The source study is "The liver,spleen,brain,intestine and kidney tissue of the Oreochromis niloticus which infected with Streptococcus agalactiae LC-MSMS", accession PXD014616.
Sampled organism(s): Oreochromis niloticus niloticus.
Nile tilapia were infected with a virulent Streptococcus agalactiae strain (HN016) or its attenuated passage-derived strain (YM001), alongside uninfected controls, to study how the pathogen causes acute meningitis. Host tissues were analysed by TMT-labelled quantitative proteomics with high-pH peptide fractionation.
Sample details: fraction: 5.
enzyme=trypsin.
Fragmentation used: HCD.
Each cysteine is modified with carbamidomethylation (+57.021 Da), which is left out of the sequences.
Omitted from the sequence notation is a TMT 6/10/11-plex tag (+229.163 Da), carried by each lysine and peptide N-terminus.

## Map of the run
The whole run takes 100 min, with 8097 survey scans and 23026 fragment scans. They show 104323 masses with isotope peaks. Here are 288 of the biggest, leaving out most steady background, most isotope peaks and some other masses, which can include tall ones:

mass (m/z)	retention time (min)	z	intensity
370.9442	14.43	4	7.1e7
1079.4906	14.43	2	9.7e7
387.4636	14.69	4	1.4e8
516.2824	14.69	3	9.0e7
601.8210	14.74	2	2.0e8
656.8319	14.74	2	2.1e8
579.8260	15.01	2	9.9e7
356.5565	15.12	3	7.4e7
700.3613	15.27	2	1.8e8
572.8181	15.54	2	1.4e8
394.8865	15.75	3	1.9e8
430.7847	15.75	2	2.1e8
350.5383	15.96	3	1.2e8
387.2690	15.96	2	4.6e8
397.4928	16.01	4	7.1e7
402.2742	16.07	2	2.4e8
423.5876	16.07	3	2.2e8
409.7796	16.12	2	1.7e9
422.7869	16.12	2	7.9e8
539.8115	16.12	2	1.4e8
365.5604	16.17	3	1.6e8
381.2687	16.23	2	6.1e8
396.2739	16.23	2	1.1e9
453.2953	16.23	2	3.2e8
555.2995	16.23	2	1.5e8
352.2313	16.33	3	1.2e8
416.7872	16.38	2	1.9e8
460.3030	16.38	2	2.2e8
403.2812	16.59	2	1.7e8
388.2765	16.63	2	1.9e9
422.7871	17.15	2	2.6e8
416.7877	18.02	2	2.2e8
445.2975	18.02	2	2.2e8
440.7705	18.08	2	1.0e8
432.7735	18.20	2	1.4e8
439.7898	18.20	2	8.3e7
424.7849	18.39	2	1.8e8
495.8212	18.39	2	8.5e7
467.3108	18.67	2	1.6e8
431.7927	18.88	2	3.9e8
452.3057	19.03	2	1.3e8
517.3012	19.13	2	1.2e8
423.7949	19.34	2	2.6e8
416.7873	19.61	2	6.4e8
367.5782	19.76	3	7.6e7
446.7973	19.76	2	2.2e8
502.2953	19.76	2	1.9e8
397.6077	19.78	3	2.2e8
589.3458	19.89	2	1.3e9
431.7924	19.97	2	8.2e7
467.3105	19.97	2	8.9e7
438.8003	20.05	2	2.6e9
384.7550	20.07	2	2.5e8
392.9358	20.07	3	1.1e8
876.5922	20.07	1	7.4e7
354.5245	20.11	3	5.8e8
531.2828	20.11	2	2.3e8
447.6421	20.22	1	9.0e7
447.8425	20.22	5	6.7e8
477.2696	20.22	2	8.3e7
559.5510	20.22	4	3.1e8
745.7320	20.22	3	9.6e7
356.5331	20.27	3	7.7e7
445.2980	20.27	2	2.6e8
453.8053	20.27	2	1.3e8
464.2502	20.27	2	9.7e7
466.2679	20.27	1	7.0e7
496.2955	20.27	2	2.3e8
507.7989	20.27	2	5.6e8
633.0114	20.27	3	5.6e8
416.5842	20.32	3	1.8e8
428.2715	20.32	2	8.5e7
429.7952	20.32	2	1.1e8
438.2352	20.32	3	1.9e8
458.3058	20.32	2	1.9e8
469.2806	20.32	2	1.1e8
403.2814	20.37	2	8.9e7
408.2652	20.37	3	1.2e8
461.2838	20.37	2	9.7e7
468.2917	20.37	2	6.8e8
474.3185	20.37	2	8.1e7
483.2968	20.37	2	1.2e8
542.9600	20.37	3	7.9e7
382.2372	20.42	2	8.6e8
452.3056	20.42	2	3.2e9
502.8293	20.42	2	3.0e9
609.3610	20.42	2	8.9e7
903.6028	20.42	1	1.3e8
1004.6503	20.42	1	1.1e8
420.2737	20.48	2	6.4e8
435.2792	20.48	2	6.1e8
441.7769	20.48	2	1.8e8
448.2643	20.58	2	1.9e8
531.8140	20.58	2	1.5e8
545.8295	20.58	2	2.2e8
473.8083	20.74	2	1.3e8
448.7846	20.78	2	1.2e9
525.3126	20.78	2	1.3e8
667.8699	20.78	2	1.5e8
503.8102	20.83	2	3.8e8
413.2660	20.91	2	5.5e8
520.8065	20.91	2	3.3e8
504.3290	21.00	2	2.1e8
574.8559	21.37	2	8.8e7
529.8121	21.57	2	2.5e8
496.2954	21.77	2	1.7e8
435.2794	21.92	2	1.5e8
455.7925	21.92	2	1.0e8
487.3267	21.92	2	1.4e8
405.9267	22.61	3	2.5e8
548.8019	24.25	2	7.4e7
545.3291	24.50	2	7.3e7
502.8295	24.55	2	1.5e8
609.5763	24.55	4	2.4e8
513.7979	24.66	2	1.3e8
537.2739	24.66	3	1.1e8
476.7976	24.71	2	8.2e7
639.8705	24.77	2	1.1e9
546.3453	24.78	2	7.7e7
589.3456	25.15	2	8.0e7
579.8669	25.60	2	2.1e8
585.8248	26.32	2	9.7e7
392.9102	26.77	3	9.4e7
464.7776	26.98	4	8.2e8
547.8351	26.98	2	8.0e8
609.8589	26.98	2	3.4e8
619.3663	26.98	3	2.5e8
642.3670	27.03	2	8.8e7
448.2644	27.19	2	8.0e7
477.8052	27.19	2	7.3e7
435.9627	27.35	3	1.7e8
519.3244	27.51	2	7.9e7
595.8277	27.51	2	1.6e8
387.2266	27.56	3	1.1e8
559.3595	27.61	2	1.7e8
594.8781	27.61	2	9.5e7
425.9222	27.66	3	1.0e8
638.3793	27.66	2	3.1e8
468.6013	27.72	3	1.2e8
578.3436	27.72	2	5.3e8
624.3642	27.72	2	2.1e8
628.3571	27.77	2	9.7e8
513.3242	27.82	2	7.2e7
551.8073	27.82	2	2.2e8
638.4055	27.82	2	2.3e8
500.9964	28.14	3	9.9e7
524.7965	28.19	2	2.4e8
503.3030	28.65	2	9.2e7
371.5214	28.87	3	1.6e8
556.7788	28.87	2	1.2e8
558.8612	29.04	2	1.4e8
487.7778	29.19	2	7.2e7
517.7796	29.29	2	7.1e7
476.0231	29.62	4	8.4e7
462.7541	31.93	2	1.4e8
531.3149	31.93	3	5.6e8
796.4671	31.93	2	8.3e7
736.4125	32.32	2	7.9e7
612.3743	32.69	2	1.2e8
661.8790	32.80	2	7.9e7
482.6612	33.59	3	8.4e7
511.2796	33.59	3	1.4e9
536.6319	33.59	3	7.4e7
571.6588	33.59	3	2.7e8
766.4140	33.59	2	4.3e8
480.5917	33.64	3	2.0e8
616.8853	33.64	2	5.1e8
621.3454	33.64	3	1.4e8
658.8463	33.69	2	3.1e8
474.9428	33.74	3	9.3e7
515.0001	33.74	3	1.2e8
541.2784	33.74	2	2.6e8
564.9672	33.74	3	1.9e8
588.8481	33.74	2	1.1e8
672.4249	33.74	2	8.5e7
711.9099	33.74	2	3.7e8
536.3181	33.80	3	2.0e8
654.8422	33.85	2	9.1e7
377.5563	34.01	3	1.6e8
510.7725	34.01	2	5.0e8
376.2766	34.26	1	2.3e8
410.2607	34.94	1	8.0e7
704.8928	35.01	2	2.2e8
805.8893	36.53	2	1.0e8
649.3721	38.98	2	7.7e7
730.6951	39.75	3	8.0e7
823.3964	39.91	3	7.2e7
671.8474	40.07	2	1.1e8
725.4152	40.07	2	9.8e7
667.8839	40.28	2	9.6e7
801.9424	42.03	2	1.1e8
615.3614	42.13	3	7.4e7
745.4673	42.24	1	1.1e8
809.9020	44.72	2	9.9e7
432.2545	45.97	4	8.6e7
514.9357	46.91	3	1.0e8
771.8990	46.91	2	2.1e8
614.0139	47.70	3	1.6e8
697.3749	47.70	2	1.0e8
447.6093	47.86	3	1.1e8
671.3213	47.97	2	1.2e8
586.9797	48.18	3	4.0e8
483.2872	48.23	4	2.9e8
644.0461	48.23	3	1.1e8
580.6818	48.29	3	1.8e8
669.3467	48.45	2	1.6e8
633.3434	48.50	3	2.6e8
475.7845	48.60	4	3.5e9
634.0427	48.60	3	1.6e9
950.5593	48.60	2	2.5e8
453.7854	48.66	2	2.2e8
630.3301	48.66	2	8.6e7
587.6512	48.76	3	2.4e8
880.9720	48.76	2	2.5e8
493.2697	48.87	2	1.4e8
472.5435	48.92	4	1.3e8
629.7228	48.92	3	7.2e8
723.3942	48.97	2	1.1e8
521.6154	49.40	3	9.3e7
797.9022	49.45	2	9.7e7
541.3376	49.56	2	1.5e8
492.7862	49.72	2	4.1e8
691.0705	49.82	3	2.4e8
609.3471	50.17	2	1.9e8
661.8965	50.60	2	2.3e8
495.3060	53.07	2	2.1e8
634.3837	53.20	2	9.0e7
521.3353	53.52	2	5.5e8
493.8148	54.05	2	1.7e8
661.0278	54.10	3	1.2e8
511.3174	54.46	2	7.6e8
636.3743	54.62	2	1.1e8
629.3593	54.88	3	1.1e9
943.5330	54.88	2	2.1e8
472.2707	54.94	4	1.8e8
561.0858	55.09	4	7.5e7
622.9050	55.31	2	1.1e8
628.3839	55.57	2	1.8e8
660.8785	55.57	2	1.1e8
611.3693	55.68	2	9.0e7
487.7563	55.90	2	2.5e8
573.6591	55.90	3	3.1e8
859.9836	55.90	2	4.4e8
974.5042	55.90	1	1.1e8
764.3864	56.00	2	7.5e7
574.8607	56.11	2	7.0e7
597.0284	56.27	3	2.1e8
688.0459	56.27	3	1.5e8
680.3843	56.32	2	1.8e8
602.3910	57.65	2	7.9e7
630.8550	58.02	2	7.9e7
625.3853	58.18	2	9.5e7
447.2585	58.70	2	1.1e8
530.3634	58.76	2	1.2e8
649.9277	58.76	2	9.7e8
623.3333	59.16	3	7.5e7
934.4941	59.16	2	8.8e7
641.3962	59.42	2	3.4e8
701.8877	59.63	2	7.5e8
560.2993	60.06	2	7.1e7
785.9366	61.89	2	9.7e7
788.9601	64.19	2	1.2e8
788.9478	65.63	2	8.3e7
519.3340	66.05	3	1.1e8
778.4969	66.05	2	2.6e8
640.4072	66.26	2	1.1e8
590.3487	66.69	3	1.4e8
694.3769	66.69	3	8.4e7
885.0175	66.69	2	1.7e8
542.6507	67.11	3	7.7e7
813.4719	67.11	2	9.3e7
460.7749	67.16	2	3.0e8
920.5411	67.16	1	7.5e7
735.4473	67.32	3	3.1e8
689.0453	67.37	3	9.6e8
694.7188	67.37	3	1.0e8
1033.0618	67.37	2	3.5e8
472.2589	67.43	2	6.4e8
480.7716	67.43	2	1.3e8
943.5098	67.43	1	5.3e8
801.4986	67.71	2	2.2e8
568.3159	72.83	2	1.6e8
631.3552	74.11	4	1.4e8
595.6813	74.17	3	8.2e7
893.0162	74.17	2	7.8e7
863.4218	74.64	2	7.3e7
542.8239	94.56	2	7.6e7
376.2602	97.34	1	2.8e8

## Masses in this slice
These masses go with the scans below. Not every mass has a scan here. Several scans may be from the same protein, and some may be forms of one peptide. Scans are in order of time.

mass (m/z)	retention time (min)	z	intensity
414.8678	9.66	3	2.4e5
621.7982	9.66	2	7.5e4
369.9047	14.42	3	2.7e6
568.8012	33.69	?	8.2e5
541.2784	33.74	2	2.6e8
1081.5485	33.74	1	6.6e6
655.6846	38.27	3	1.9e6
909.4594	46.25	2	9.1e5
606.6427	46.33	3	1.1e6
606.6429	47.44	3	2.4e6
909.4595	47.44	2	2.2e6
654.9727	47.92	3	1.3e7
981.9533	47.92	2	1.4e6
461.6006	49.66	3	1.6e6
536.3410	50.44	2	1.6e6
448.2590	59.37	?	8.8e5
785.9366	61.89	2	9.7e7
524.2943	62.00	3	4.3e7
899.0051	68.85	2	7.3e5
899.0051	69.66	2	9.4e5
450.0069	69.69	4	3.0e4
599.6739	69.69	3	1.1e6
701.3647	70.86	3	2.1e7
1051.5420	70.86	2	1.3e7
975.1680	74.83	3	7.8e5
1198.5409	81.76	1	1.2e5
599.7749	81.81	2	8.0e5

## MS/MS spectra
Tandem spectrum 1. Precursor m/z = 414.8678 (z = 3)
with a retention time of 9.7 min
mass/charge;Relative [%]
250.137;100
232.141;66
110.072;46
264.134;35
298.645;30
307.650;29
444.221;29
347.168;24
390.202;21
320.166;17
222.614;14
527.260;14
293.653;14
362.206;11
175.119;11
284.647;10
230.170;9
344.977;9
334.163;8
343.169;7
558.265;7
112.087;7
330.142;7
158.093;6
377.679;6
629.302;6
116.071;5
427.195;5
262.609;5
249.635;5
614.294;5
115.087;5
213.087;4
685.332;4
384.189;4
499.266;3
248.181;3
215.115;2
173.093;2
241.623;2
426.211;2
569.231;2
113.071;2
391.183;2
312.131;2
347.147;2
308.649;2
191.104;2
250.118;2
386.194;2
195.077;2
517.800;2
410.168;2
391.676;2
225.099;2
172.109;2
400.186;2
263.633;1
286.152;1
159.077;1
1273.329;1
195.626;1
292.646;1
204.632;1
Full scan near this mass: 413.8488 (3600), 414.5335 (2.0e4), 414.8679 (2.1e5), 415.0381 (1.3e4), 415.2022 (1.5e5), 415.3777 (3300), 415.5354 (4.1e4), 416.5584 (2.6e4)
Peak identities: immonium H 110.07 | immonium R-NH3 112.09 | y1-NH3 158.09 | internal SA 159.08 | y1 175.12 | internal PN[Deamidated] 213.09 | y2-NH3 215.12 | y4++ 222.61 | internal HS 225.10 | whole tag 230.17 | y2 232.14 | b2++ 264.13 | b3-H2O++ 298.65 | b3++ 307.65 | y3-NH3 330.14 | b4-H2O++ 334.16 | b4++ 343.17 | y3 347.17 | a1 362.21 | b1 390.20 | b5-H2O++ 391.18 | b5-NH3++ 391.68 | b5++ 400.19 | y4-H2O 426.21 | y8++ 427.20 | y4 444.22 | a2 499.27 | b2 527.26 | y5 558.27 | b3 614.29 | y6 629.30 | b4 685.33
Interpretation: CHSANPN[Deamidated]GR
Match probability: 0.99
Source protein: Fibrinogen beta chain (fgb, I3K9D6)

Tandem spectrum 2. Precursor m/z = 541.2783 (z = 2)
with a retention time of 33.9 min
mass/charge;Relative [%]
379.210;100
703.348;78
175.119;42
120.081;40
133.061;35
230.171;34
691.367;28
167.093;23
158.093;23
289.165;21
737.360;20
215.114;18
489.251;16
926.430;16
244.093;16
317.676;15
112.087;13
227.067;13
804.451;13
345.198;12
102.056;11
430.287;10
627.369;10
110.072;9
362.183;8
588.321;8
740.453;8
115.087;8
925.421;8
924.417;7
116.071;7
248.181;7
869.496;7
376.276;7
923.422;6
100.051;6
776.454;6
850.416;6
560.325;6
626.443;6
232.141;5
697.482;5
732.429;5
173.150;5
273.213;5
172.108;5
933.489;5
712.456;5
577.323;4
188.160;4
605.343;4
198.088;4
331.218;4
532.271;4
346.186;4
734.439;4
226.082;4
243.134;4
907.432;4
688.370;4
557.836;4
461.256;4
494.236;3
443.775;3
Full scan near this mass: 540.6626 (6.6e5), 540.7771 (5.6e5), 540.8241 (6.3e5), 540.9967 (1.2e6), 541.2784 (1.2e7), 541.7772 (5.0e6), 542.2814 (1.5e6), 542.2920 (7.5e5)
Peak identities: immonium R-NH3 112.09 | immonium F 120.08 | y1-NH3 158.09 | y1 175.12 | y2-NH3 215.11 | whole tag 230.17 | y2 232.14 | b1 345.20 | y3-NH3 362.18 | y3 379.21 | a3 461.26 | b3 489.25 | y4 494.24 | prec-H2O++ 532.27 | a4 560.33 | b4 588.32 | b5 703.35 | y7 737.36 | b6 850.42 | b7 907.43
Interpretation: DGSVDFGR
Match probability: 0.99
Source protein: Fibrinogen beta chain (fgb, I3K9D6)

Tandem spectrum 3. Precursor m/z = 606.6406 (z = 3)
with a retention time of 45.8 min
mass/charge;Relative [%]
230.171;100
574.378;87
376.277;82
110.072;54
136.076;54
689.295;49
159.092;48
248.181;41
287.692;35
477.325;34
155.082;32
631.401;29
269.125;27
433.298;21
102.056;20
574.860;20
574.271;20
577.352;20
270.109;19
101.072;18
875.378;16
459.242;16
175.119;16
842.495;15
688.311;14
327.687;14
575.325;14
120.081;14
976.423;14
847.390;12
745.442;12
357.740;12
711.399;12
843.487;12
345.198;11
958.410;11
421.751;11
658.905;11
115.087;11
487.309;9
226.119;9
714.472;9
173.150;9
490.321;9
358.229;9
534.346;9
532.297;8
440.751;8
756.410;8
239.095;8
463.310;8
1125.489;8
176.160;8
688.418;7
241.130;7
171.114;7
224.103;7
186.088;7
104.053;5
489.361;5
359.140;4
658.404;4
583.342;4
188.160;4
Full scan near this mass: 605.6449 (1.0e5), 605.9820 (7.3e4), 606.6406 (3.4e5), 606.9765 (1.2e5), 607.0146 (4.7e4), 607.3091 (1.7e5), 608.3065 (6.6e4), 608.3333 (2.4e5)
Peak identities: immonium W 159.09 | whole tag 230.17 | internal PGN 269.13 | y3++ 287.69 | b1 345.20 | y1 376.28 | y6++ 421.75 | b2 459.24 | y2 477.33 | b3 574.27 | y3 574.38 | y4 688.42 | b4 689.30 | y5 745.44 | y6 842.50 | b5 875.38 | b6-H2O 958.41 | b6 976.42
Interpretation: DNDN[Deamidated]WTPGNPTK
Match probability: 0.98
Source protein: Fibrinogen beta chain (fgb, I3K9D6)

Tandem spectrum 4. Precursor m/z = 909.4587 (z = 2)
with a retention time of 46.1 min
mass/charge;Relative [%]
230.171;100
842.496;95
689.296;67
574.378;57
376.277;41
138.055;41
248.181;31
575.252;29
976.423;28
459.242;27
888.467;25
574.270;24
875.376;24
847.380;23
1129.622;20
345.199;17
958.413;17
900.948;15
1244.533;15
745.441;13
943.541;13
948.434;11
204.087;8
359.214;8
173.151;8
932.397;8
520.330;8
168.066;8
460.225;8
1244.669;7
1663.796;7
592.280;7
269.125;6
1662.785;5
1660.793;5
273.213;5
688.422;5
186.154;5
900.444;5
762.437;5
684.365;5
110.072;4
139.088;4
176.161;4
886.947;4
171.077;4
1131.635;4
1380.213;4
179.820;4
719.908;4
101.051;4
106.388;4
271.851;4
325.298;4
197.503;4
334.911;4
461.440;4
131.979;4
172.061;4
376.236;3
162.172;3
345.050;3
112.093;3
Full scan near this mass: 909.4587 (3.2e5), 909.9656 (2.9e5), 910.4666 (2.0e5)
Same neutral mass as scan 3, in a different charge state and at about the same time. The peaks in common include scan 3's b4, b5, b6, y1, y3, y4, y5 and y6.
Peak identities: whole tag 230.17 | internal PGN 269.13 | b1 345.20 | y1 376.28 | b2 459.24 | b3 574.27 | y3 574.38 | y4 688.42 | b4 689.30 | y5 745.44 | y6 842.50 | a5 847.38 | b5 875.38 | prec-H2O++ 900.44 | prec-NH3++ 900.95 | y7 943.54 | a6 948.43 | b6-H2O 958.41 | b6 976.42 | y8 1129.62 | b9 1244.53
Interpretation: DNDN[Deamidated]WTPGNPTK
Match probability: 0.90
Alternatives: DN[Deamidated]DNWTPGNPTK, 0.05
Source protein: Fibrinogen beta chain (fgb, I3K9D6)

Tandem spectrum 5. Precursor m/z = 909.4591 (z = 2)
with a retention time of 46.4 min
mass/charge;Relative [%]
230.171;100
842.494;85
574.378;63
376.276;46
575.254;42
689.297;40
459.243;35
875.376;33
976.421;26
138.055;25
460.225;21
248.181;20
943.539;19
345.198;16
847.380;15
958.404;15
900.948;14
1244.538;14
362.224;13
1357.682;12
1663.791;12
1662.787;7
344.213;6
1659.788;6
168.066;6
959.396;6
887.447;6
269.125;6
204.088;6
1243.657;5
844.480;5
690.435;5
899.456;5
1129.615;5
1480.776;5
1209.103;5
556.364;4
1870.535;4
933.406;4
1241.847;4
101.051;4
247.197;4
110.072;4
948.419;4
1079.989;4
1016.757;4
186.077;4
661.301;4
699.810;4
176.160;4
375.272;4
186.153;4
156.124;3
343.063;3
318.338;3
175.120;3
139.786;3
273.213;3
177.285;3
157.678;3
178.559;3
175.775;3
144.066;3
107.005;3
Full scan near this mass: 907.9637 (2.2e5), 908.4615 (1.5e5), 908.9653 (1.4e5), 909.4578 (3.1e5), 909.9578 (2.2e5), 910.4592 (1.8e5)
Same precursor as scan 4 and at about the same time. A modification may sit on another residue here, which would move the fragments between the two sites. Shared peaks include that scan's b5, b6, b9, y1, y3, y6, y7 and y8.
Peak identities: whole tag 230.17 | internal PGN 269.13 | b1 345.20 | y1 376.28 | b2 460.23 | y3-H2O 556.36 | y3 574.38 | b3 575.25 | a4 661.30 | b4 689.30 | y6 842.49 | a5 847.38 | b5 875.38 | prec-NH3++ 900.95 | y7 943.54 | b6-H2O 958.40 | b6-NH3 959.40 | b6 976.42 | y8 1129.62 | y9 1243.66 | b9 1244.54
Interpretation: DN[Deamidated]DNWTPGNPTK
Match probability: 0.98
Source protein: Fibrinogen beta chain (fgb, I3K9D6)

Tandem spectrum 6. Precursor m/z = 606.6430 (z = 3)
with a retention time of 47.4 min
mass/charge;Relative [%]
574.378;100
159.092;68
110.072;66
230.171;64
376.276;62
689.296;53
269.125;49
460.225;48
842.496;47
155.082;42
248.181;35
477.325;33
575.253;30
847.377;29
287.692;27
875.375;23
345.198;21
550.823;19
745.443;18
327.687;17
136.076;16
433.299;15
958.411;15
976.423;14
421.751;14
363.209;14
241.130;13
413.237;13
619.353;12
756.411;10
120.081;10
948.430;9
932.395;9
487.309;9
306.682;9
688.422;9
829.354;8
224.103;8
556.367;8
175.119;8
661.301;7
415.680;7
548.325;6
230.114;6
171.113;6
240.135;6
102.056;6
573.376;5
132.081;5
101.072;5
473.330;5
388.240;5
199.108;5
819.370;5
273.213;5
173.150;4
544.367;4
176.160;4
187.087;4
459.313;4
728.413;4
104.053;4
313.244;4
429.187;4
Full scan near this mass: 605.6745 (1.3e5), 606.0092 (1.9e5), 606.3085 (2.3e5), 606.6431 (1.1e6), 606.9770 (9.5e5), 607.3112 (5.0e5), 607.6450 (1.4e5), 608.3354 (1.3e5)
Same neutral mass as scan 5, at another charge. The peaks in common include scan 5's b2, b3, b4, b5, b6, y1, y3 and y6.
Peak identities: internal PG 155.08 | immonium W 159.09 | internal TP-CO 171.11 | internal TP 199.11 | whole tag 230.17 | internal PGN 269.13 | y3++ 287.69 | b1 345.20 | y1 376.28 | y6-NH3++ 413.24 | y6++ 421.75 | y2-H2O 459.31 | b2 460.23 | y2 477.33 | y3-H2O 556.37 | y3 574.38 | b3 575.25 | a4 661.30 | y4 688.42 | b4 689.30 | y5-NH3 728.41 | y5 745.44 | y6 842.50 | a5 847.38 | b5 875.38 | a6 948.43 | b6-H2O 958.41 | b6 976.42
Interpretation: DN[Deamidated]DNWTPGNPTK
Match probability: 0.99
Source protein: Fibrinogen beta chain (fgb, I3K9D6)

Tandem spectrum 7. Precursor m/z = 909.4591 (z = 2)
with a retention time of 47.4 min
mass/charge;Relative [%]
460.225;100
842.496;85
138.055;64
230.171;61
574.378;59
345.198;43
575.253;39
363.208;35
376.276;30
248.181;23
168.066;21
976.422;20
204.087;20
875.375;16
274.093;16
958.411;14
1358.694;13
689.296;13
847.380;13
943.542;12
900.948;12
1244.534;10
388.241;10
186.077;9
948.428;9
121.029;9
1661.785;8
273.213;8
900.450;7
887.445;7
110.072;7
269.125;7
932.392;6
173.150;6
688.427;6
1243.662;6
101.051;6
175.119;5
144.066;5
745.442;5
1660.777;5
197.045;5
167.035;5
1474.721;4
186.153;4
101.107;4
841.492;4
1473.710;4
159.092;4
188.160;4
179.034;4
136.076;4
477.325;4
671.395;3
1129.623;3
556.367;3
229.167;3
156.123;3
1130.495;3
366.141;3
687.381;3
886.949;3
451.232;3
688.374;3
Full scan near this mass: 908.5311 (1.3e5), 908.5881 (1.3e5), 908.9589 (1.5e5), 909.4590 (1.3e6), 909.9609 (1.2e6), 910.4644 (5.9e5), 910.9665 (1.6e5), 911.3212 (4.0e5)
The same precursor as scan 5. Recurring here: scan 5's b6, b9, y1, y3, y6, y7, y8 and y9.
Peak identities: immonium W 159.09 | whole tag 230.17 | internal PGN 269.13 | b1 345.20 | y1 376.28 | b2 460.23 | y2 477.33 | y3-H2O 556.37 | y3 574.38 | b3 575.25 | y4-NH3 671.40 | y4 688.43 | b4 689.30 | y5 745.44 | y6 842.50 | a5 847.38 | b5 875.38 | prec-H2O++ 900.45 | prec-NH3++ 900.95 | y7 943.54 | a6 948.43 | b6-H2O 958.41 | b6 976.42 | y8 1129.62 | b8 1130.50 | y9 1243.66 | b9 1244.53 | y10 1358.69 | y11 1473.71 | y11 iso1 1474.72
Interpretation: DN[Deamidated]DNWTPGNPTK
Match probability: 0.99
Source protein: Fibrinogen beta chain (fgb, I3K9D6)

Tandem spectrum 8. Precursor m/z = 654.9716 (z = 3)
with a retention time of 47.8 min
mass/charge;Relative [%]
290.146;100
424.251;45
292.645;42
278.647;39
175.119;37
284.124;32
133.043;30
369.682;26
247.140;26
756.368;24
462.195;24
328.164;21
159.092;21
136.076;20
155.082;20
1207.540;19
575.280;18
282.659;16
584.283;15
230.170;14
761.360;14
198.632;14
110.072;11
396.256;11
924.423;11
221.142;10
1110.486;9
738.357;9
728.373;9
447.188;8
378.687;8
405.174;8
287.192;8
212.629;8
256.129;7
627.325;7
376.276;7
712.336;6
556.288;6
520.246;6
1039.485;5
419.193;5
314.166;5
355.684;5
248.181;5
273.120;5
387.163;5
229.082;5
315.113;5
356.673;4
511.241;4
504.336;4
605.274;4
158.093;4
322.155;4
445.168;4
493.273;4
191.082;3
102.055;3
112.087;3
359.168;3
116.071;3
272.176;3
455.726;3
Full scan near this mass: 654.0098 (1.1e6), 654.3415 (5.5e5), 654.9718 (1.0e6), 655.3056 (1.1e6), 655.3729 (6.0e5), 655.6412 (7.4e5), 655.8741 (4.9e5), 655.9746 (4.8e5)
Peak identities: immonium E 102.06 | immonium H 110.07 | immonium R-NH3 112.09 | immonium C(cam) 133.04 | immonium Y 136.08 | internal PG 155.08 | y1-NH3 158.09 | immonium W 159.09 | y1 175.12 | b2++ 212.63 | whole tag 230.17 | internal TPG 256.13 | y2-NH3 273.12 | internal PGE 284.12 | b1 287.19 | y2 290.15 | b3++ 292.65 | b4++ 328.16 | b5-H2O++ 369.68 | b5++ 378.69 | y3-H2O 387.16 | a2 396.26 | y3 405.17 | b2 424.25 | y4-NH3 445.17 | internal PGEY 447.19 | b7++ 455.73 | y4 462.20 | b8-H2O++ 511.24 | b8++ 520.25 | a3 556.29 | y5 575.28 | b3 584.28 | a5 728.37 | b5-H2O 738.36 | b5 756.37 | y6 761.36 | y7 924.42 | b8 1039.49 | y9 1110.49 | y10 1207.54
Interpretation: GHCATPGEYWLGN[Deamidated]DR
Match probability: 0.99
Source protein: Fibrinogen beta chain (fgb, I3K9D6)

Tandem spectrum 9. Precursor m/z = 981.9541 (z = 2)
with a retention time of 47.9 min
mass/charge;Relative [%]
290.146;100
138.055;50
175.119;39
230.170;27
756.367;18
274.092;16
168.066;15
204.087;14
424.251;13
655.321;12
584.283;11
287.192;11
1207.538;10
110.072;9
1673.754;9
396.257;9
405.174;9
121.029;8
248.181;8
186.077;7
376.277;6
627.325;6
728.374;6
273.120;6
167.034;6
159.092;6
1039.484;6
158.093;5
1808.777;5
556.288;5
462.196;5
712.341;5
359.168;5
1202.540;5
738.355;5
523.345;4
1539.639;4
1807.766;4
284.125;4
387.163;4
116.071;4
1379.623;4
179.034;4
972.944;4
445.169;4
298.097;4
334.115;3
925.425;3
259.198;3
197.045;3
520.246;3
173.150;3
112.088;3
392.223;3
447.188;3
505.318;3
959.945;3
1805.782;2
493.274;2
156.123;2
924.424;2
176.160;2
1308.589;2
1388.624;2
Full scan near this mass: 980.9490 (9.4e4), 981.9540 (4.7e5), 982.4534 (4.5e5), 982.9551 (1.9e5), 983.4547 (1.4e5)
The same neutral mass as scan 8, at another charge and at about the same time. Recurring here: that scan's b8, b8++, y1, y2, y3, y4, y7 and y10.
Peak identities: immonium H 110.07 | immonium R-NH3 112.09 | y1-NH3 158.09 | immonium W 159.09 | y1 175.12 | whole tag 230.17 | a1 259.20 | y2-NH3 273.12 | internal PGE 284.13 | b1 287.19 | y2 290.15 | internal HC 298.10 | y3-H2O 387.16 | a2 396.26 | y3 405.17 | b2 424.25 | y4-NH3 445.17 | internal PGEY 447.19 | y4 462.20 | b8++ 520.25 | a3 556.29 | b3 584.28 | a4 627.33 | b4 655.32 | a5 728.37 | b5-H2O 738.36 | b5 756.37 | y7 924.42 | prec-H2O++ 972.94 | b8 1039.48 | b9 1202.54 | y10 1207.54 | y11 1308.59 | y12 1379.62 | b10 1388.62 | b13 1673.75
Interpretation: GHCATPGEYWLGN[Deamidated]DR
Match probability: 0.99
Source protein: Fibrinogen beta chain (fgb, I3K9D6)

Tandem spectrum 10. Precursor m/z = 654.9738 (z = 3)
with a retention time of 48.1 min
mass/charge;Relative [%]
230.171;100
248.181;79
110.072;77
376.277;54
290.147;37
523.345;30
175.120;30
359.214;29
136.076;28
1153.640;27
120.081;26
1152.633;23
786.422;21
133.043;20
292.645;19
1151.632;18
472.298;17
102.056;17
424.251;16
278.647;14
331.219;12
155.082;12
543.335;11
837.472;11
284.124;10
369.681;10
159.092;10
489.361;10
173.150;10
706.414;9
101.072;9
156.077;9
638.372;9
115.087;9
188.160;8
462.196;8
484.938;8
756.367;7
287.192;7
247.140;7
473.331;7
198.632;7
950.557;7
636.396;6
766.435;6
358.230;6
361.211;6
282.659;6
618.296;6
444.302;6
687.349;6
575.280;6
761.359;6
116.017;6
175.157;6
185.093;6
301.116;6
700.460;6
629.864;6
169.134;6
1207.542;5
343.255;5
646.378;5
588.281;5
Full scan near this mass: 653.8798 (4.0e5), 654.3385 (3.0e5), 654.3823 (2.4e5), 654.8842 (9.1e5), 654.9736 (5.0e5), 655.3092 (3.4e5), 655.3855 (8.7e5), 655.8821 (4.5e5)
Same neutral mass as scan 9, in a different charge state and at about the same time. Recurring here: scan 9's b1, b2, b5, y1, y2, y4 and y10.
Peak identities: immonium E 102.06 | immonium H 110.07 | immonium C(cam) 133.04 | immonium Y 136.08 | immonium W 159.09 | y1 175.12 | whole tag 230.17 | internal PGE 284.12 | b1 287.19 | y2 290.15 | b3++ 292.65 | b5-H2O++ 369.68 | b2 424.25 | y4 462.20 | y5 575.28 | b5 756.37 | y6 761.36 | y10 1207.54
Interpretation: GHCATPGEYWLGN[Deamidated]DR
Match probability: 0.99
Source protein: Fibrinogen beta chain (fgb, I3K9D6)

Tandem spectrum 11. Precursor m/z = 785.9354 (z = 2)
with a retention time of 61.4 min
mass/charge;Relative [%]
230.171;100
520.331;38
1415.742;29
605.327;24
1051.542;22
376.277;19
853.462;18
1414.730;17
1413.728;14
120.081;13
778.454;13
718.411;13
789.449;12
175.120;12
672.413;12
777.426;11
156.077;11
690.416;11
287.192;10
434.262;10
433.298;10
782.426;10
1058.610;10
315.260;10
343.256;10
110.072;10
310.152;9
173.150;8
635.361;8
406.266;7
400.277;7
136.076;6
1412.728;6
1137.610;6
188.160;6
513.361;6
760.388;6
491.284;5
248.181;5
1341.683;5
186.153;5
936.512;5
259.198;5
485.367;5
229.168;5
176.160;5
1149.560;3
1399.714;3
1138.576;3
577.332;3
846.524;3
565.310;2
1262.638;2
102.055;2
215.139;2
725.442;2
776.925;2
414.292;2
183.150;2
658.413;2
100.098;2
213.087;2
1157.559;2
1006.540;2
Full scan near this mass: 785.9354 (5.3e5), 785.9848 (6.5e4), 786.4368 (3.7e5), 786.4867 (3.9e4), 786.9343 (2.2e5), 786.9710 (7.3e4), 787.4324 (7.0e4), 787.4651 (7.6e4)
Peak identities: immonium F 120.08 | whole tag 230.17 | a1 259.20 | b1 287.19 | y1 376.28 | a2 406.27 | y2 433.30 | b2 434.26 | b3 491.28 | y3 520.33 | a4 577.33 | b4 605.33 | y4 635.36 | a5 690.42 | b5 718.41 | prec-H2O++ 776.93 | prec-NH3++ 777.43 | y5 782.43 | b6 789.45 | y6 853.46 | b7 936.51 | b8 1051.54 | y9 1137.61 | b9 1138.58
Interpretation: GFGNIAFDSGK
Match probability: 0.99
Source protein: Fibrinogen beta chain (fgb, I3K9D6)

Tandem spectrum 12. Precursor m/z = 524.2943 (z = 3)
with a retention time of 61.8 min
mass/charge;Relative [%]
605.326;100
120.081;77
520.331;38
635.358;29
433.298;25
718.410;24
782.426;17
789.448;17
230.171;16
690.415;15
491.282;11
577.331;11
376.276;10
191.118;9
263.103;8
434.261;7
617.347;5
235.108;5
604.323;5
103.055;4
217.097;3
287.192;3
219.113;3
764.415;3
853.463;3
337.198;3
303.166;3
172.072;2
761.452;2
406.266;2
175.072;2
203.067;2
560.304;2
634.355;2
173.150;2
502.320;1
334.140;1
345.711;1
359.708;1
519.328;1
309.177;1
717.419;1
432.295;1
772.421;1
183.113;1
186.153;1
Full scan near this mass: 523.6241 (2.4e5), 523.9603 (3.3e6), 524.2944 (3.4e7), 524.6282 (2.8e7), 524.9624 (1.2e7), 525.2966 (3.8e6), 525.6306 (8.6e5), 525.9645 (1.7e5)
The same neutral mass as scan 11, at another charge and at about the same time. Recurring here: that scan's b5, b6, y1, y2, y3, y4, y5 and y6.
Peak identities: immonium F 120.08 | internal GN 172.07 | internal DS-CO 175.07 | internal AF-CO 191.12 | internal DS 203.07 | internal AF 219.11 | whole tag 230.17 | internal FD-CO 235.11 | internal FD 263.10 | b1 287.19 | y4-H2O++ 309.18 | internal AFD 334.14 | y1 376.28 | a2 406.27 | y2 433.30 | b2 434.26 | b3 491.28 | y3-H2O 502.32 | y3 520.33 | y9-H2O++ 560.30 | a4 577.33 | b4 605.33 | y4-H2O 617.35 | y4 635.36 | a5 690.42 | b5 718.41 | a6 761.45 | y5-H2O 764.42 | b6-NH3 772.42 | y5 782.43 | b6 789.45 | y6 853.46
Interpretation: GFGNIAFDSGK
Match probability: 0.99
Source protein: Fibrinogen beta chain (fgb, I3K9D6)

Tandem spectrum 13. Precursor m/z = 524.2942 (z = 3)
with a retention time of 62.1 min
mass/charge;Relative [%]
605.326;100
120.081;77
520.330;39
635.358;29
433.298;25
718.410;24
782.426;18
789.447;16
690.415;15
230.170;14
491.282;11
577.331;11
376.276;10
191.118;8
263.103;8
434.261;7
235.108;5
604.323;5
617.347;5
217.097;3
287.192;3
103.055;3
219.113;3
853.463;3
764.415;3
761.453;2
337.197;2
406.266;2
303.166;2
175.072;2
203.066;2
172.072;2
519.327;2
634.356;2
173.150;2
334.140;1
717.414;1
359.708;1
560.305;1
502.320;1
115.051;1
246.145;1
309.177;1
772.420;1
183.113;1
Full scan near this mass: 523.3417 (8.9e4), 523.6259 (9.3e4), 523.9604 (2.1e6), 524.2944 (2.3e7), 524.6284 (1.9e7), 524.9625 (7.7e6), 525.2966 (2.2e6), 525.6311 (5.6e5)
The same precursor as scan 12 and at about the same time. Recurring here: scan 12's b5, b6, y1, y2, y3, y4, y5 and y6.
Peak identities: immonium F 120.08 | internal GN 172.07 | internal DS-CO 175.07 | internal AF-CO 191.12 | internal DS 203.07 | internal AF 219.11 | whole tag 230.17 | internal FD-CO 235.11 | internal FD 263.10 | b1 287.19 | y4-H2O++ 309.18 | internal AFD 334.14 | y1 376.28 | a2 406.27 | y2 433.30 | b2 434.26 | b3 491.28 | y3-H2O 502.32 | y3 520.33 | y9-H2O++ 560.31 | a4 577.33 | b4 605.33 | y4-H2O 617.35 | y4 635.36 | a5 690.42 | b5 718.41 | a6 761.45 | y5-H2O 764.42 | b6-NH3 772.42 | y5 782.43 | b6 789.45 | y6 853.46
Interpretation: GFGNIAFDSGK
Match probability: 0.99
Source protein: Fibrinogen beta chain (fgb, I3K9D6)

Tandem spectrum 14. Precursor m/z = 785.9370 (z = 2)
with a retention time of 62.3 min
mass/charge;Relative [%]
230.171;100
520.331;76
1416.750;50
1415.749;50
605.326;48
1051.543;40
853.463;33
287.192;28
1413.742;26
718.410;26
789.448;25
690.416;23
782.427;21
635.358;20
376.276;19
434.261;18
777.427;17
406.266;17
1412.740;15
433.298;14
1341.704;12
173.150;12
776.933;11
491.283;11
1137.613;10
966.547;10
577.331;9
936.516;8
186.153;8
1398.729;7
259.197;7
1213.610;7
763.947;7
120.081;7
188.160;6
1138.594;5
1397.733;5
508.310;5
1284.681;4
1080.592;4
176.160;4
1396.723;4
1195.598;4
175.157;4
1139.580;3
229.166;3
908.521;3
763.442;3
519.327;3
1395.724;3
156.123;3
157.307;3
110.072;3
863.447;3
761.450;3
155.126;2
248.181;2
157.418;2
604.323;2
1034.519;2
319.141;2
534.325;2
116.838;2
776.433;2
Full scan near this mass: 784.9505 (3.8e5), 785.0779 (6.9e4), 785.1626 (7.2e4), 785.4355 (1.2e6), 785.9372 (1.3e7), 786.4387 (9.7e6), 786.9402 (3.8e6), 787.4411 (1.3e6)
Same neutral mass as scan 13, at another charge and at about the same time. The peaks in common include that scan's b5, b6, y1, y2, y3, y4, y5 and y6.
Peak identities: immonium F 120.08 | whole tag 230.17 | a1 259.20 | b1 287.19 | internal FGN 319.14 | y1 376.28 | a2 406.27 | y2 433.30 | b2 434.26 | b3 491.28 | y3 520.33 | a4 577.33 | b4 605.33 | y4 635.36 | a5 690.42 | b5 718.41 | a6 761.45 | prec-H2O++ 776.93 | prec-NH3++ 777.43 | y5 782.43 | b6 789.45 | y6 853.46 | a7 908.52 | b7 936.52 | y7 966.55 | b8-NH3 1034.52 | b8 1051.54 | y8 1080.59 | y9 1137.61 | b10 1195.60 | y10 1284.68
Interpretation: GFGNIAFDSGK
Match probability: 0.99
Source protein: Fibrinogen beta chain (fgb, I3K9D6)

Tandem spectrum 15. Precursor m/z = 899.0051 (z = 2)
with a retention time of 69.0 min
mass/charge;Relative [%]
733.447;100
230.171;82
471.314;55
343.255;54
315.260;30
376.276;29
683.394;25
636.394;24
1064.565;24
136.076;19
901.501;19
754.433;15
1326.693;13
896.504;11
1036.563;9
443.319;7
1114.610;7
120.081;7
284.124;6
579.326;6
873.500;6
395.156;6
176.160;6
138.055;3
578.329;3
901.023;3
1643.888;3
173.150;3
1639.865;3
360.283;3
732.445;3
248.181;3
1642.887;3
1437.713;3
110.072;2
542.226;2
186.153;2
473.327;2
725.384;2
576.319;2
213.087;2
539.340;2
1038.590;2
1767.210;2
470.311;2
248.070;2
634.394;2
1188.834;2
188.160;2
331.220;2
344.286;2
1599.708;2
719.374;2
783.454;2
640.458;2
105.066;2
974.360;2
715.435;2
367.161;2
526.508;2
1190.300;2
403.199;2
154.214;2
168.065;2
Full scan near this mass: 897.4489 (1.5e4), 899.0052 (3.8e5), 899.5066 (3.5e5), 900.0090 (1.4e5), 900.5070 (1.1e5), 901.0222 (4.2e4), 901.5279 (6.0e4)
Peak identities: immonium F 120.08 | immonium Y 136.08 | internal PD 213.09 | whole tag 230.17 | internal PDA 284.12 | a1 315.26 | b1 343.26 | y1 376.28 | a2 443.32 | b2 471.31 | y2 539.34 | y3 636.39 | b4 683.39 | y4-H2O 715.44 | y10-NH3++ 719.37 | y4 733.45 | b5 754.43 | a6 873.50 | y5 896.50 | b6 901.50 | a7 1036.56 | b7 1064.57 | y7 1114.61 | y9 1326.69
Interpretation: IQPDAFYPPYK
Match probability: 0.99
Source protein: Fibrinogen beta chain (fgb, I3K9D6)

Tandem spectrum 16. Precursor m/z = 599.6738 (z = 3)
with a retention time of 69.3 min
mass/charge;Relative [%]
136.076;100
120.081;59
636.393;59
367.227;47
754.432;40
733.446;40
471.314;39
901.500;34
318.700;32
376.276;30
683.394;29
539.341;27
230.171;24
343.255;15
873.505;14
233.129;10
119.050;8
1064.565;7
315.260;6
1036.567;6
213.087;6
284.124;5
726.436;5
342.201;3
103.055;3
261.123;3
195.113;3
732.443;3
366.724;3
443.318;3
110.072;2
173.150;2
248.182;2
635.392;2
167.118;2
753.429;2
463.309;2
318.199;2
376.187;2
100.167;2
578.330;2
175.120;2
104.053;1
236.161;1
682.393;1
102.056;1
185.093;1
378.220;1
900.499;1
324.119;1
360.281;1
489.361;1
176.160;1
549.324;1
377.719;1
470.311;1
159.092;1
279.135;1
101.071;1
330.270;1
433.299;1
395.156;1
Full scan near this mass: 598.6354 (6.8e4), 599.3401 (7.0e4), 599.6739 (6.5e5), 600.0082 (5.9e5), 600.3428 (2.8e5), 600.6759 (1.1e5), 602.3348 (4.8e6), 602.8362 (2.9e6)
The same neutral mass as scan 15, in a different charge state and at about the same time. The peaks in common include that scan's b4, b5, b6, b7, y1, y2, y3 and y4.
Peak identities: immonium Q 101.07 | immonium F 120.08 | immonium Y 136.08 | internal PP-CO 167.12 | internal PD-CO 185.09 | internal PP 195.11 | internal PD 213.09 | whole tag 230.17 | internal YP-CO 233.13 | internal YP 261.12 | internal PDA 284.12 | a1 315.26 | y3++ 318.70 | b1 343.26 | y4++ 367.23 | y1 376.28 | a2 443.32 | b2 471.31 | y2 539.34 | y3 636.39 | b4 683.39 | a5 726.44 | y4 733.45 | b5 754.43 | a6 873.51 | b6 901.50 | a7 1036.57 | b7 1064.57
Interpretation: IQPDAFYPPYK
Match probability: 0.99
Source protein: Fibrinogen beta chain (fgb, I3K9D6)

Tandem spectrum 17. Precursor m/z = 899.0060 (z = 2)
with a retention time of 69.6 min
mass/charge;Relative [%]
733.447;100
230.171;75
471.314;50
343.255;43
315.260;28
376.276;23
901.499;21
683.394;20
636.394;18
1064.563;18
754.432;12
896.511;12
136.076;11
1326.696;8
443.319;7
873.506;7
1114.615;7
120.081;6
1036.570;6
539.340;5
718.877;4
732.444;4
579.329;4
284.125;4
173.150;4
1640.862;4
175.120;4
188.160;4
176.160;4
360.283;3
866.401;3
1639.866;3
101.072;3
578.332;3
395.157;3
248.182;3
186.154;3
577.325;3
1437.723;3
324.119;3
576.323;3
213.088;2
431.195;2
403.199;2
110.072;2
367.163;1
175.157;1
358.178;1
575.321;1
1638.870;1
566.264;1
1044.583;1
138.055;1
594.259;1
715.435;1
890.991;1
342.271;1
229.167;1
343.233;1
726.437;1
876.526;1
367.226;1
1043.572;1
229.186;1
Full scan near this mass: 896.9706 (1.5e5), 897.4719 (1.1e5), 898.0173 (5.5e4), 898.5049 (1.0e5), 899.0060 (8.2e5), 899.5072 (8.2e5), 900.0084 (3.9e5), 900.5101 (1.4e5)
The same precursor as scan 15. Shared peaks include that scan's b7, y1, y2, y3, y4, y5, y7 and y9.
Peak identities: immonium Q 101.07 | immonium F 120.08 | immonium Y 136.08 | internal PD 213.09 | whole tag 230.17 | internal PDA 284.13 | a1 315.26 | b1 343.26 | internal YPP 358.18 | y1 376.28 | internal PDAF 431.20 | a2 443.32 | b2 471.31 | y2 539.34 | internal PDAFY 594.26 | y3 636.39 | b4 683.39 | y4-H2O 715.44 | y10-H2O++ 718.88 | a5 726.44 | y4 733.45 | b5 754.43 | a6 873.51 | y5 896.51 | b6 901.50 | a7 1036.57 | y6 1043.57 | y6 iso1 1044.58 | b7 1064.56 | y7 1114.62 | y9 1326.70 | y10-NH3 1437.72
Interpretation: IQPDAFYPPYK
Match probability: 0.99
Source protein: Fibrinogen beta chain (fgb, I3K9D6)

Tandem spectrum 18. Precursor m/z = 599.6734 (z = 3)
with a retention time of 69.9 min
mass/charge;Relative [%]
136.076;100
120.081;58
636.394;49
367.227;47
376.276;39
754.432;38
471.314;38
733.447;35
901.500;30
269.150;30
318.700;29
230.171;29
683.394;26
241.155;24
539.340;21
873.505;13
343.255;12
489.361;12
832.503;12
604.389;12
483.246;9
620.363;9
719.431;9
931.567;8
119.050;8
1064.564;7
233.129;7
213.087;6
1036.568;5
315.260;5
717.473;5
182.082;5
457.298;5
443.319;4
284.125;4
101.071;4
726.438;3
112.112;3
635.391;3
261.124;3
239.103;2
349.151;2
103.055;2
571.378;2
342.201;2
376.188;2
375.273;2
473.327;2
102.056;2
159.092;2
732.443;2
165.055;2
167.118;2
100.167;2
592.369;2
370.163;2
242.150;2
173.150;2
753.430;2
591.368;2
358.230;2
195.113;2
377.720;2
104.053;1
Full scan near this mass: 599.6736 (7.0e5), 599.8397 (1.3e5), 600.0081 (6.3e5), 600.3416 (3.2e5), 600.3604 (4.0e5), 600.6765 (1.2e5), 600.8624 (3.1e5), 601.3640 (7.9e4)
The same neutral mass as scan 17, in a different charge state and at about the same time. The peaks in common include scan 17's b4, b5, b6, b7, y1, y2, y3 and y4.
Peak identities: immonium Q 101.07 | immonium F 120.08 | immonium Y 136.08 | internal PP-CO 167.12 | internal PP 195.11 | internal PD 213.09 | whole tag 230.17 | internal YP-CO 233.13 | internal YP 261.12 | internal PDA 284.13 | a1 315.26 | y3++ 318.70 | b1 343.26 | y4++ 367.23 | y1 376.28 | a2 443.32 | b2 471.31 | y2 539.34 | y3 636.39 | b4 683.39 | a5 726.44 | y4 733.45 | b5 754.43 | a6 873.51 | b6 901.50 | a7 1036.57 | b7 1064.56
Interpretation: IQPDAFYPPYK
Match probability: 0.99
Source protein: Fibrinogen beta chain (fgb, I3K9D6)

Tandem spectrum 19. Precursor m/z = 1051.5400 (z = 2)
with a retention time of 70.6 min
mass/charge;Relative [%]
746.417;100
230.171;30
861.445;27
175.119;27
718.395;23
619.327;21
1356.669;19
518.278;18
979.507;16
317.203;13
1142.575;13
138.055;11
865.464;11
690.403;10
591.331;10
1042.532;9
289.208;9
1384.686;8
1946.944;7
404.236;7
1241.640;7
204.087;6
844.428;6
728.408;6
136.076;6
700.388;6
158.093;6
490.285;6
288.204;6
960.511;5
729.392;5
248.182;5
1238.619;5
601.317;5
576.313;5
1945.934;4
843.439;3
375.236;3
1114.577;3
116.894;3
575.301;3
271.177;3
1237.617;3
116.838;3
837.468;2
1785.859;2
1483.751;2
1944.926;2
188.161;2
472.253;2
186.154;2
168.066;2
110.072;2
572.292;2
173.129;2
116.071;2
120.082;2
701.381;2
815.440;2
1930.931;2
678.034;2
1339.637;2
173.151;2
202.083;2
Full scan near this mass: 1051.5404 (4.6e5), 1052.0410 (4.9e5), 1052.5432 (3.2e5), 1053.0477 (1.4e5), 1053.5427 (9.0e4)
Peak identities: immonium F 120.08 | immonium Y 136.08 | y1-NH3 158.09 | y1 175.12 | internal SN 202.08 | whole tag 230.17 | y2-NH3 271.18 | y2 288.20 | a1 289.21 | b1 317.20 | y3 375.24 | b2 404.24 | y4-NH3 472.25 | a3 490.29 | b3 518.28 | y5 576.31 | a4 591.33 | b4-H2O 601.32 | b4 619.33 | a5 690.40 | b5-H2O 700.39 | b5 718.40 | y7-H2O 728.41 | y7-NH3 729.39 | y7 746.42 | a6 837.47 | y8-H2O 843.44 | y8 861.45 | b6 865.46 | y9 960.51 | b7 979.51 | prec-H2O++ 1042.53 | a8 1114.58 | b8 1142.58 | y11 1237.62 | b9 1241.64 | b10-NH3 1339.64 | b10 1356.67 | y12 1384.69 | y13 1483.75
Interpretation: SSNTVFNYVN[Deamidated]GISNSLR
Match probability: 0.99
Source protein: Fibrinogen beta chain (fgb, I3K9D6)

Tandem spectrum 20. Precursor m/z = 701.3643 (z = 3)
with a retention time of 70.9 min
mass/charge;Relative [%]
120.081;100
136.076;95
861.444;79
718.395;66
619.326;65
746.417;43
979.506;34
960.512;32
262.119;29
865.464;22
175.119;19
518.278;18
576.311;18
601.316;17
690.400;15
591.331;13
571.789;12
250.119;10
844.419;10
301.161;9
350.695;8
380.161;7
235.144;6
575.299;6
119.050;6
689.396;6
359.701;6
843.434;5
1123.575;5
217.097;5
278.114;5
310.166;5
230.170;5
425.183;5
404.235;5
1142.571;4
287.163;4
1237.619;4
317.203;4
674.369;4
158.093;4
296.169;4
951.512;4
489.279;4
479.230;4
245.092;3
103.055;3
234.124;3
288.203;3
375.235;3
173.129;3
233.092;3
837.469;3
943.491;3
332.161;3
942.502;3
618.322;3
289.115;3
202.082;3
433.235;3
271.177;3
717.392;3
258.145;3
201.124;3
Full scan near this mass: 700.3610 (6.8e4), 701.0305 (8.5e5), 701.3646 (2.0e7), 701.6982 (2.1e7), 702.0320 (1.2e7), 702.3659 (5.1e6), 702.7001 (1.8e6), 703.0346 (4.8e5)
Same neutral mass as scan 19, in a different charge state and at about the same time. The peaks in common include that scan's y1, y2, y3, y5, y7, y8, y9 and y11.
Peak identities: immonium F 120.08 | immonium Y 136.08 | y1-NH3 158.09 | internal TV-CO 173.13 | y1 175.12 | internal TV 201.12 | internal SN 202.08 | whole tag 230.17 | internal FN-CO 234.12 | internal NY-CO 250.12 | internal GIS 258.15 | internal FN 262.12 | y2-NH3 271.18 | internal NY 278.11 | y2 288.20 | internal SNS 289.12 | b1 317.20 | y3 375.24 | b2 404.24 | internal FNY 425.18 | y4 489.28 | b3 518.28 | y5 576.31 | a4 591.33 | b4-H2O 601.32 | b4 619.33 | y6 689.40 | a5 690.40 | b5 718.40 | y7 746.42 | a6 837.47 | y8-H2O 843.43 | y8-NH3 844.42 | y8 861.44 | b6 865.46 | y9-H2O 942.50 | y9-NH3 943.49 | a7 951.51 | y9 960.51 | b7 979.51 | y10 1123.58 | b8 1142.57 | y11 1237.62
Interpretation: SSNTVFNYVN[Deamidated]GISNSLR
Match probability: 0.99
Source protein: Fibrinogen beta chain (fgb, I3K9D6)

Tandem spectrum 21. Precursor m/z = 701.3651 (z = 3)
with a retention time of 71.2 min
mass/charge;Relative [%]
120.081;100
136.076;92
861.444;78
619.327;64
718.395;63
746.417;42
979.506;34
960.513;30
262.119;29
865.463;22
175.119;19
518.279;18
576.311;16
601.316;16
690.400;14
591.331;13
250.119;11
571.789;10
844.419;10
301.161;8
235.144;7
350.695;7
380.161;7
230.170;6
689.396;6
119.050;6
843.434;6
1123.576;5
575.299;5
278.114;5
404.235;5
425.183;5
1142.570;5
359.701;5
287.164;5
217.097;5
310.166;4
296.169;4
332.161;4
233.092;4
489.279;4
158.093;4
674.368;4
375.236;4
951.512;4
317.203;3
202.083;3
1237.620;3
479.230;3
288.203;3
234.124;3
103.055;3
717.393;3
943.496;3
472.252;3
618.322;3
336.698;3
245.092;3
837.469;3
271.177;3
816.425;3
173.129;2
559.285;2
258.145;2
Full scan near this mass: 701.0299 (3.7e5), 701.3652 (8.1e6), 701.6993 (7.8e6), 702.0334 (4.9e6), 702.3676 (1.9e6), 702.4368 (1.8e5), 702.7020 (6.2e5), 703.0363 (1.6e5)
Same precursor as scan 20 and at about the same time. The peaks in common include that scan's y4, y5, y6, y7, y8, y9, y10 and y11.
Peak identities: immonium F 120.08 | immonium Y 136.08 | y1-NH3 158.09 | y1 175.12 | internal SN 202.08 | whole tag 230.17 | internal FN-CO 234.12 | internal NY-CO 250.12 | internal GIS 258.15 | internal FN 262.12 | y2-NH3 271.18 | internal NY 278.11 | y2 288.20 | b1 317.20 | y3 375.24 | b2 404.24 | internal FNY 425.18 | y4-NH3 472.25 | y4 489.28 | b3 518.28 | y5-NH3 559.29 | y5 576.31 | a4 591.33 | b4-H2O 601.32 | b4 619.33 | y6 689.40 | a5 690.40 | b5 718.40 | y7 746.42 | a6 837.47 | y8-H2O 843.43 | y8-NH3 844.42 | y8 861.44 | b6 865.46 | a7 951.51 | y9 960.51 | b7 979.51 | y10 1123.58 | b8 1142.57 | y11 1237.62
Interpretation: SSNTVFNYVN[Deamidated]GISNSLR
Match probability: 0.99
Source protein: Fibrinogen beta chain (fgb, I3K9D6)

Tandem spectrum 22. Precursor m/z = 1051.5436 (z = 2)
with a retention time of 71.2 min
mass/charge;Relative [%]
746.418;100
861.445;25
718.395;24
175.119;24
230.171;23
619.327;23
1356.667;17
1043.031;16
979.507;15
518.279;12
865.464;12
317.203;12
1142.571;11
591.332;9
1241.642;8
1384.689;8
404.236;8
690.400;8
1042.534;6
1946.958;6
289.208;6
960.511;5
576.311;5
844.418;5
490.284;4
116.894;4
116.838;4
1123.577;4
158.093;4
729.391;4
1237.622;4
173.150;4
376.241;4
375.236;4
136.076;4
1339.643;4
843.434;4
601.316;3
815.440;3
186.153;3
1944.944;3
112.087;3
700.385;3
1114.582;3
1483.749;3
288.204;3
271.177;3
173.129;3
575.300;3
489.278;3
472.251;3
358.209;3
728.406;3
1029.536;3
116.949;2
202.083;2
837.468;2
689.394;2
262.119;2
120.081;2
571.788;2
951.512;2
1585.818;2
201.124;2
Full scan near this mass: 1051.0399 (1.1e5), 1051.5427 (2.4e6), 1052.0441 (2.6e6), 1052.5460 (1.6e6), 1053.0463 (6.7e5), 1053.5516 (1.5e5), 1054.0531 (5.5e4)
The same neutral mass as scan 21, in a different charge state and at about the same time. Recurring here: that scan's y4, y5, y6, y7, y8, y9, y10 and y11.
Peak identities: immonium R-NH3 112.09 | immonium F 120.08 | immonium Y 136.08 | y1-NH3 158.09 | internal TV-CO 173.13 | y1 175.12 | internal TV 201.12 | internal SN 202.08 | whole tag 230.17 | internal FN 262.12 | y2-NH3 271.18 | y2 288.20 | a1 289.21 | b1 317.20 | y3-NH3 358.21 | y3 375.24 | a2 376.24 | b2 404.24 | y4-NH3 472.25 | y4 489.28 | a3 490.28 | b3 518.28 | y5 576.31 | a4 591.33 | b4-H2O 601.32 | b4 619.33 | y6 689.39 | a5 690.40 | b5-H2O 700.39 | b5 718.40 | y7-H2O 728.41 | y7-NH3 729.39 | y7 746.42 | a6 837.47 | y8-H2O 843.43 | y8-NH3 844.42 | y8 861.45 | b6 865.46 | a7 951.51 | y9 960.51 | b7 979.51 | prec-H2O++ 1042.53 | prec-NH3++ 1043.03 | a8 1114.58 | y10 1123.58 | b8 1142.57 | y11 1237.62 | b9 1241.64 | b10-NH3 1339.64 | b10 1356.67 | y12 1384.69 | y13 1483.75
Interpretation: SSNTVFNYVN[Deamidated]GISNSLR
Match probability: 0.99
Source protein: Fibrinogen beta chain (fgb, I3K9D6)

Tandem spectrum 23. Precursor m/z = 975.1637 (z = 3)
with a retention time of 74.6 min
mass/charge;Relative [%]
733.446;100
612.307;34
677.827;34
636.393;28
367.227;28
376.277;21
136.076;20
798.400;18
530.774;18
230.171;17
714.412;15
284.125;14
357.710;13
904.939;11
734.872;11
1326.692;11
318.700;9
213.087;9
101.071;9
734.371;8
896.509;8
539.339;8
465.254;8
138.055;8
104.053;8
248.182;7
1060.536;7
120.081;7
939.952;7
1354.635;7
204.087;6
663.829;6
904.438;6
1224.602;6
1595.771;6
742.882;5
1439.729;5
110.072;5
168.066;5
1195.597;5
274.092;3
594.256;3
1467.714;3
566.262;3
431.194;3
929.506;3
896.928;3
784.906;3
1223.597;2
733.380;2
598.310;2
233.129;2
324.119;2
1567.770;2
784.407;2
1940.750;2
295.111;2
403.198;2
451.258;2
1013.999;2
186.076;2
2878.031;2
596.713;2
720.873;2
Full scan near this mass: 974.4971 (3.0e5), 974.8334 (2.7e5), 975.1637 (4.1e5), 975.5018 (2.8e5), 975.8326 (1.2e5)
Peak identities: immonium Q 101.07 | immonium M 104.05 | immonium F 120.08 | immonium Y 136.08 | internal PD 213.09 | whole tag 230.17 | internal PDA 284.13 | internal MY 295.11 | y3++ 318.70 | b5++ 357.71 | y4++ 367.23 | y1 376.28 | internal PDAF 431.19 | b7++ 465.25 | b8++ 530.77 | y2 539.34 | internal PDAFY 594.26 | b9++ 612.31 | y3 636.39 | b10++ 677.83 | b5 714.41 | y4 733.45 | b11++ 734.37 | b11++ iso1 734.87 | b12++ 798.40 | y5 896.51 | b14++ 904.44 | b14++ iso1 904.94 | b7 929.51 | b15++ 939.95 | b8 1060.54 | b9 1223.60 | b9 iso1 1224.60 | y9 1326.69 | b10 1354.64
Interpretation: RGGVDSQMYMIQPDAFYPPYK isolated at M+2
Match probability: 0.99
Source protein: Fibrinogen beta chain (fgb, I3K9D6)

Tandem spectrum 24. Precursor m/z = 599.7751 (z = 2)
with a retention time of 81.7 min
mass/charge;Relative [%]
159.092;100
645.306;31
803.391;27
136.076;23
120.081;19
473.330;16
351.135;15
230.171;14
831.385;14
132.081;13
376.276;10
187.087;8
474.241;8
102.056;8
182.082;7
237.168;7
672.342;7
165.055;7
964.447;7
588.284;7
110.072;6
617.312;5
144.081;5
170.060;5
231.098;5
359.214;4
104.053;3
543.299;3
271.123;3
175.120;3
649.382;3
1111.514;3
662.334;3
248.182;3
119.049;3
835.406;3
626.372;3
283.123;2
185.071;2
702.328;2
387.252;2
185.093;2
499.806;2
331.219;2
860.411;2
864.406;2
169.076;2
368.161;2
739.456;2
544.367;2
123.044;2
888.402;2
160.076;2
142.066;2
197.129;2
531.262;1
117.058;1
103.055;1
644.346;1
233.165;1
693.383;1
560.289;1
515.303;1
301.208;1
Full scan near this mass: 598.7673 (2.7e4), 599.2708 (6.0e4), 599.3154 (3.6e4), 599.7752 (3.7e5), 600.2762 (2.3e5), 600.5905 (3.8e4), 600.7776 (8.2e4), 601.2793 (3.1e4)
Peak identities: immonium E 102.06 | immonium Y 136.08 | immonium W 159.09 | y1 182.08 | whole tag 230.17 | a1 331.22 | b1 359.21 | y2 368.16 | b2 474.24 | b3 531.26 | a4 560.29 | b4 588.28 | a5 617.31 | b5 645.31 | a6 803.39 | b6 831.39
Interpretation: EDGGGWWY
Match probability: 0.99
Source protein: Fibrinogen beta chain (fgb, I3K9D6)

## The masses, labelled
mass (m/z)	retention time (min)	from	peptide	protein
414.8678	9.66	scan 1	CHSANPN[Deamidated]GR	fgb
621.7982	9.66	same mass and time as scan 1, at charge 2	CHSANPN[Deamidated]GR	fgb
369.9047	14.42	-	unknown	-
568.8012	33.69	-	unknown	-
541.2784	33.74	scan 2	DGSVDFGR	fgb
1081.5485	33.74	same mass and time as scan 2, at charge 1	DGSVDFGR	fgb
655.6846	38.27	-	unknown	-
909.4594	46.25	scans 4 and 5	DN[Deamidated]DNWTPGNPTK	fgb
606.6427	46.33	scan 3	DNDN[Deamidated]WTPGNPTK	fgb
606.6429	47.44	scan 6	DN[Deamidated]DNWTPGNPTK	fgb
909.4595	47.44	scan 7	DN[Deamidated]DNWTPGNPTK	fgb
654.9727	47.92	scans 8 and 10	GHCATPGEYWLGN[Deamidated]DR	fgb
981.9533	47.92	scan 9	GHCATPGEYWLGN[Deamidated]DR	fgb
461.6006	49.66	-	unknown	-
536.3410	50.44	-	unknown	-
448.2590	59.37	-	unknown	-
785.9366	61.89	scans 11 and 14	GFGNIAFDSGK	fgb
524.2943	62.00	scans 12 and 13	GFGNIAFDSGK	fgb
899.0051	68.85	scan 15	IQPDAFYPPYK	fgb
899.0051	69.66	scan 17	IQPDAFYPPYK	fgb
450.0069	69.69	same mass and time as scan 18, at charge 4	IQPDAFYPPYK	fgb
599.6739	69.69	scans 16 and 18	IQPDAFYPPYK	fgb
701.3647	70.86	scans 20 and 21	SSNTVFNYVN[Deamidated]GISNSLR	fgb
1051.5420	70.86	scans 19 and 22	SSNTVFNYVN[Deamidated]GISNSLR	fgb
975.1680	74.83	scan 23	RGGVDSQMYMIQPDAFYPPYK isolated at M+2	fgb
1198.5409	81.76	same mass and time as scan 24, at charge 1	EDGGGWWY	fgb
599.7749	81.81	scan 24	EDGGGWWY	fgb

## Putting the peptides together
- Scans 1, 2, 3, 4, 5, 6, 7, 8, 9, 10, 11, 12, 13, 14, 15, 16, 17, 18, 19, 20, 21, 22, 23 and 24: 9 peptides of Fibrinogen beta chain (fgb, I3K9D6). These scans cover residues 162-178, 269-289, 309-316, 324-349, 432-443, 448-455 and 458-466 of its 512 residues.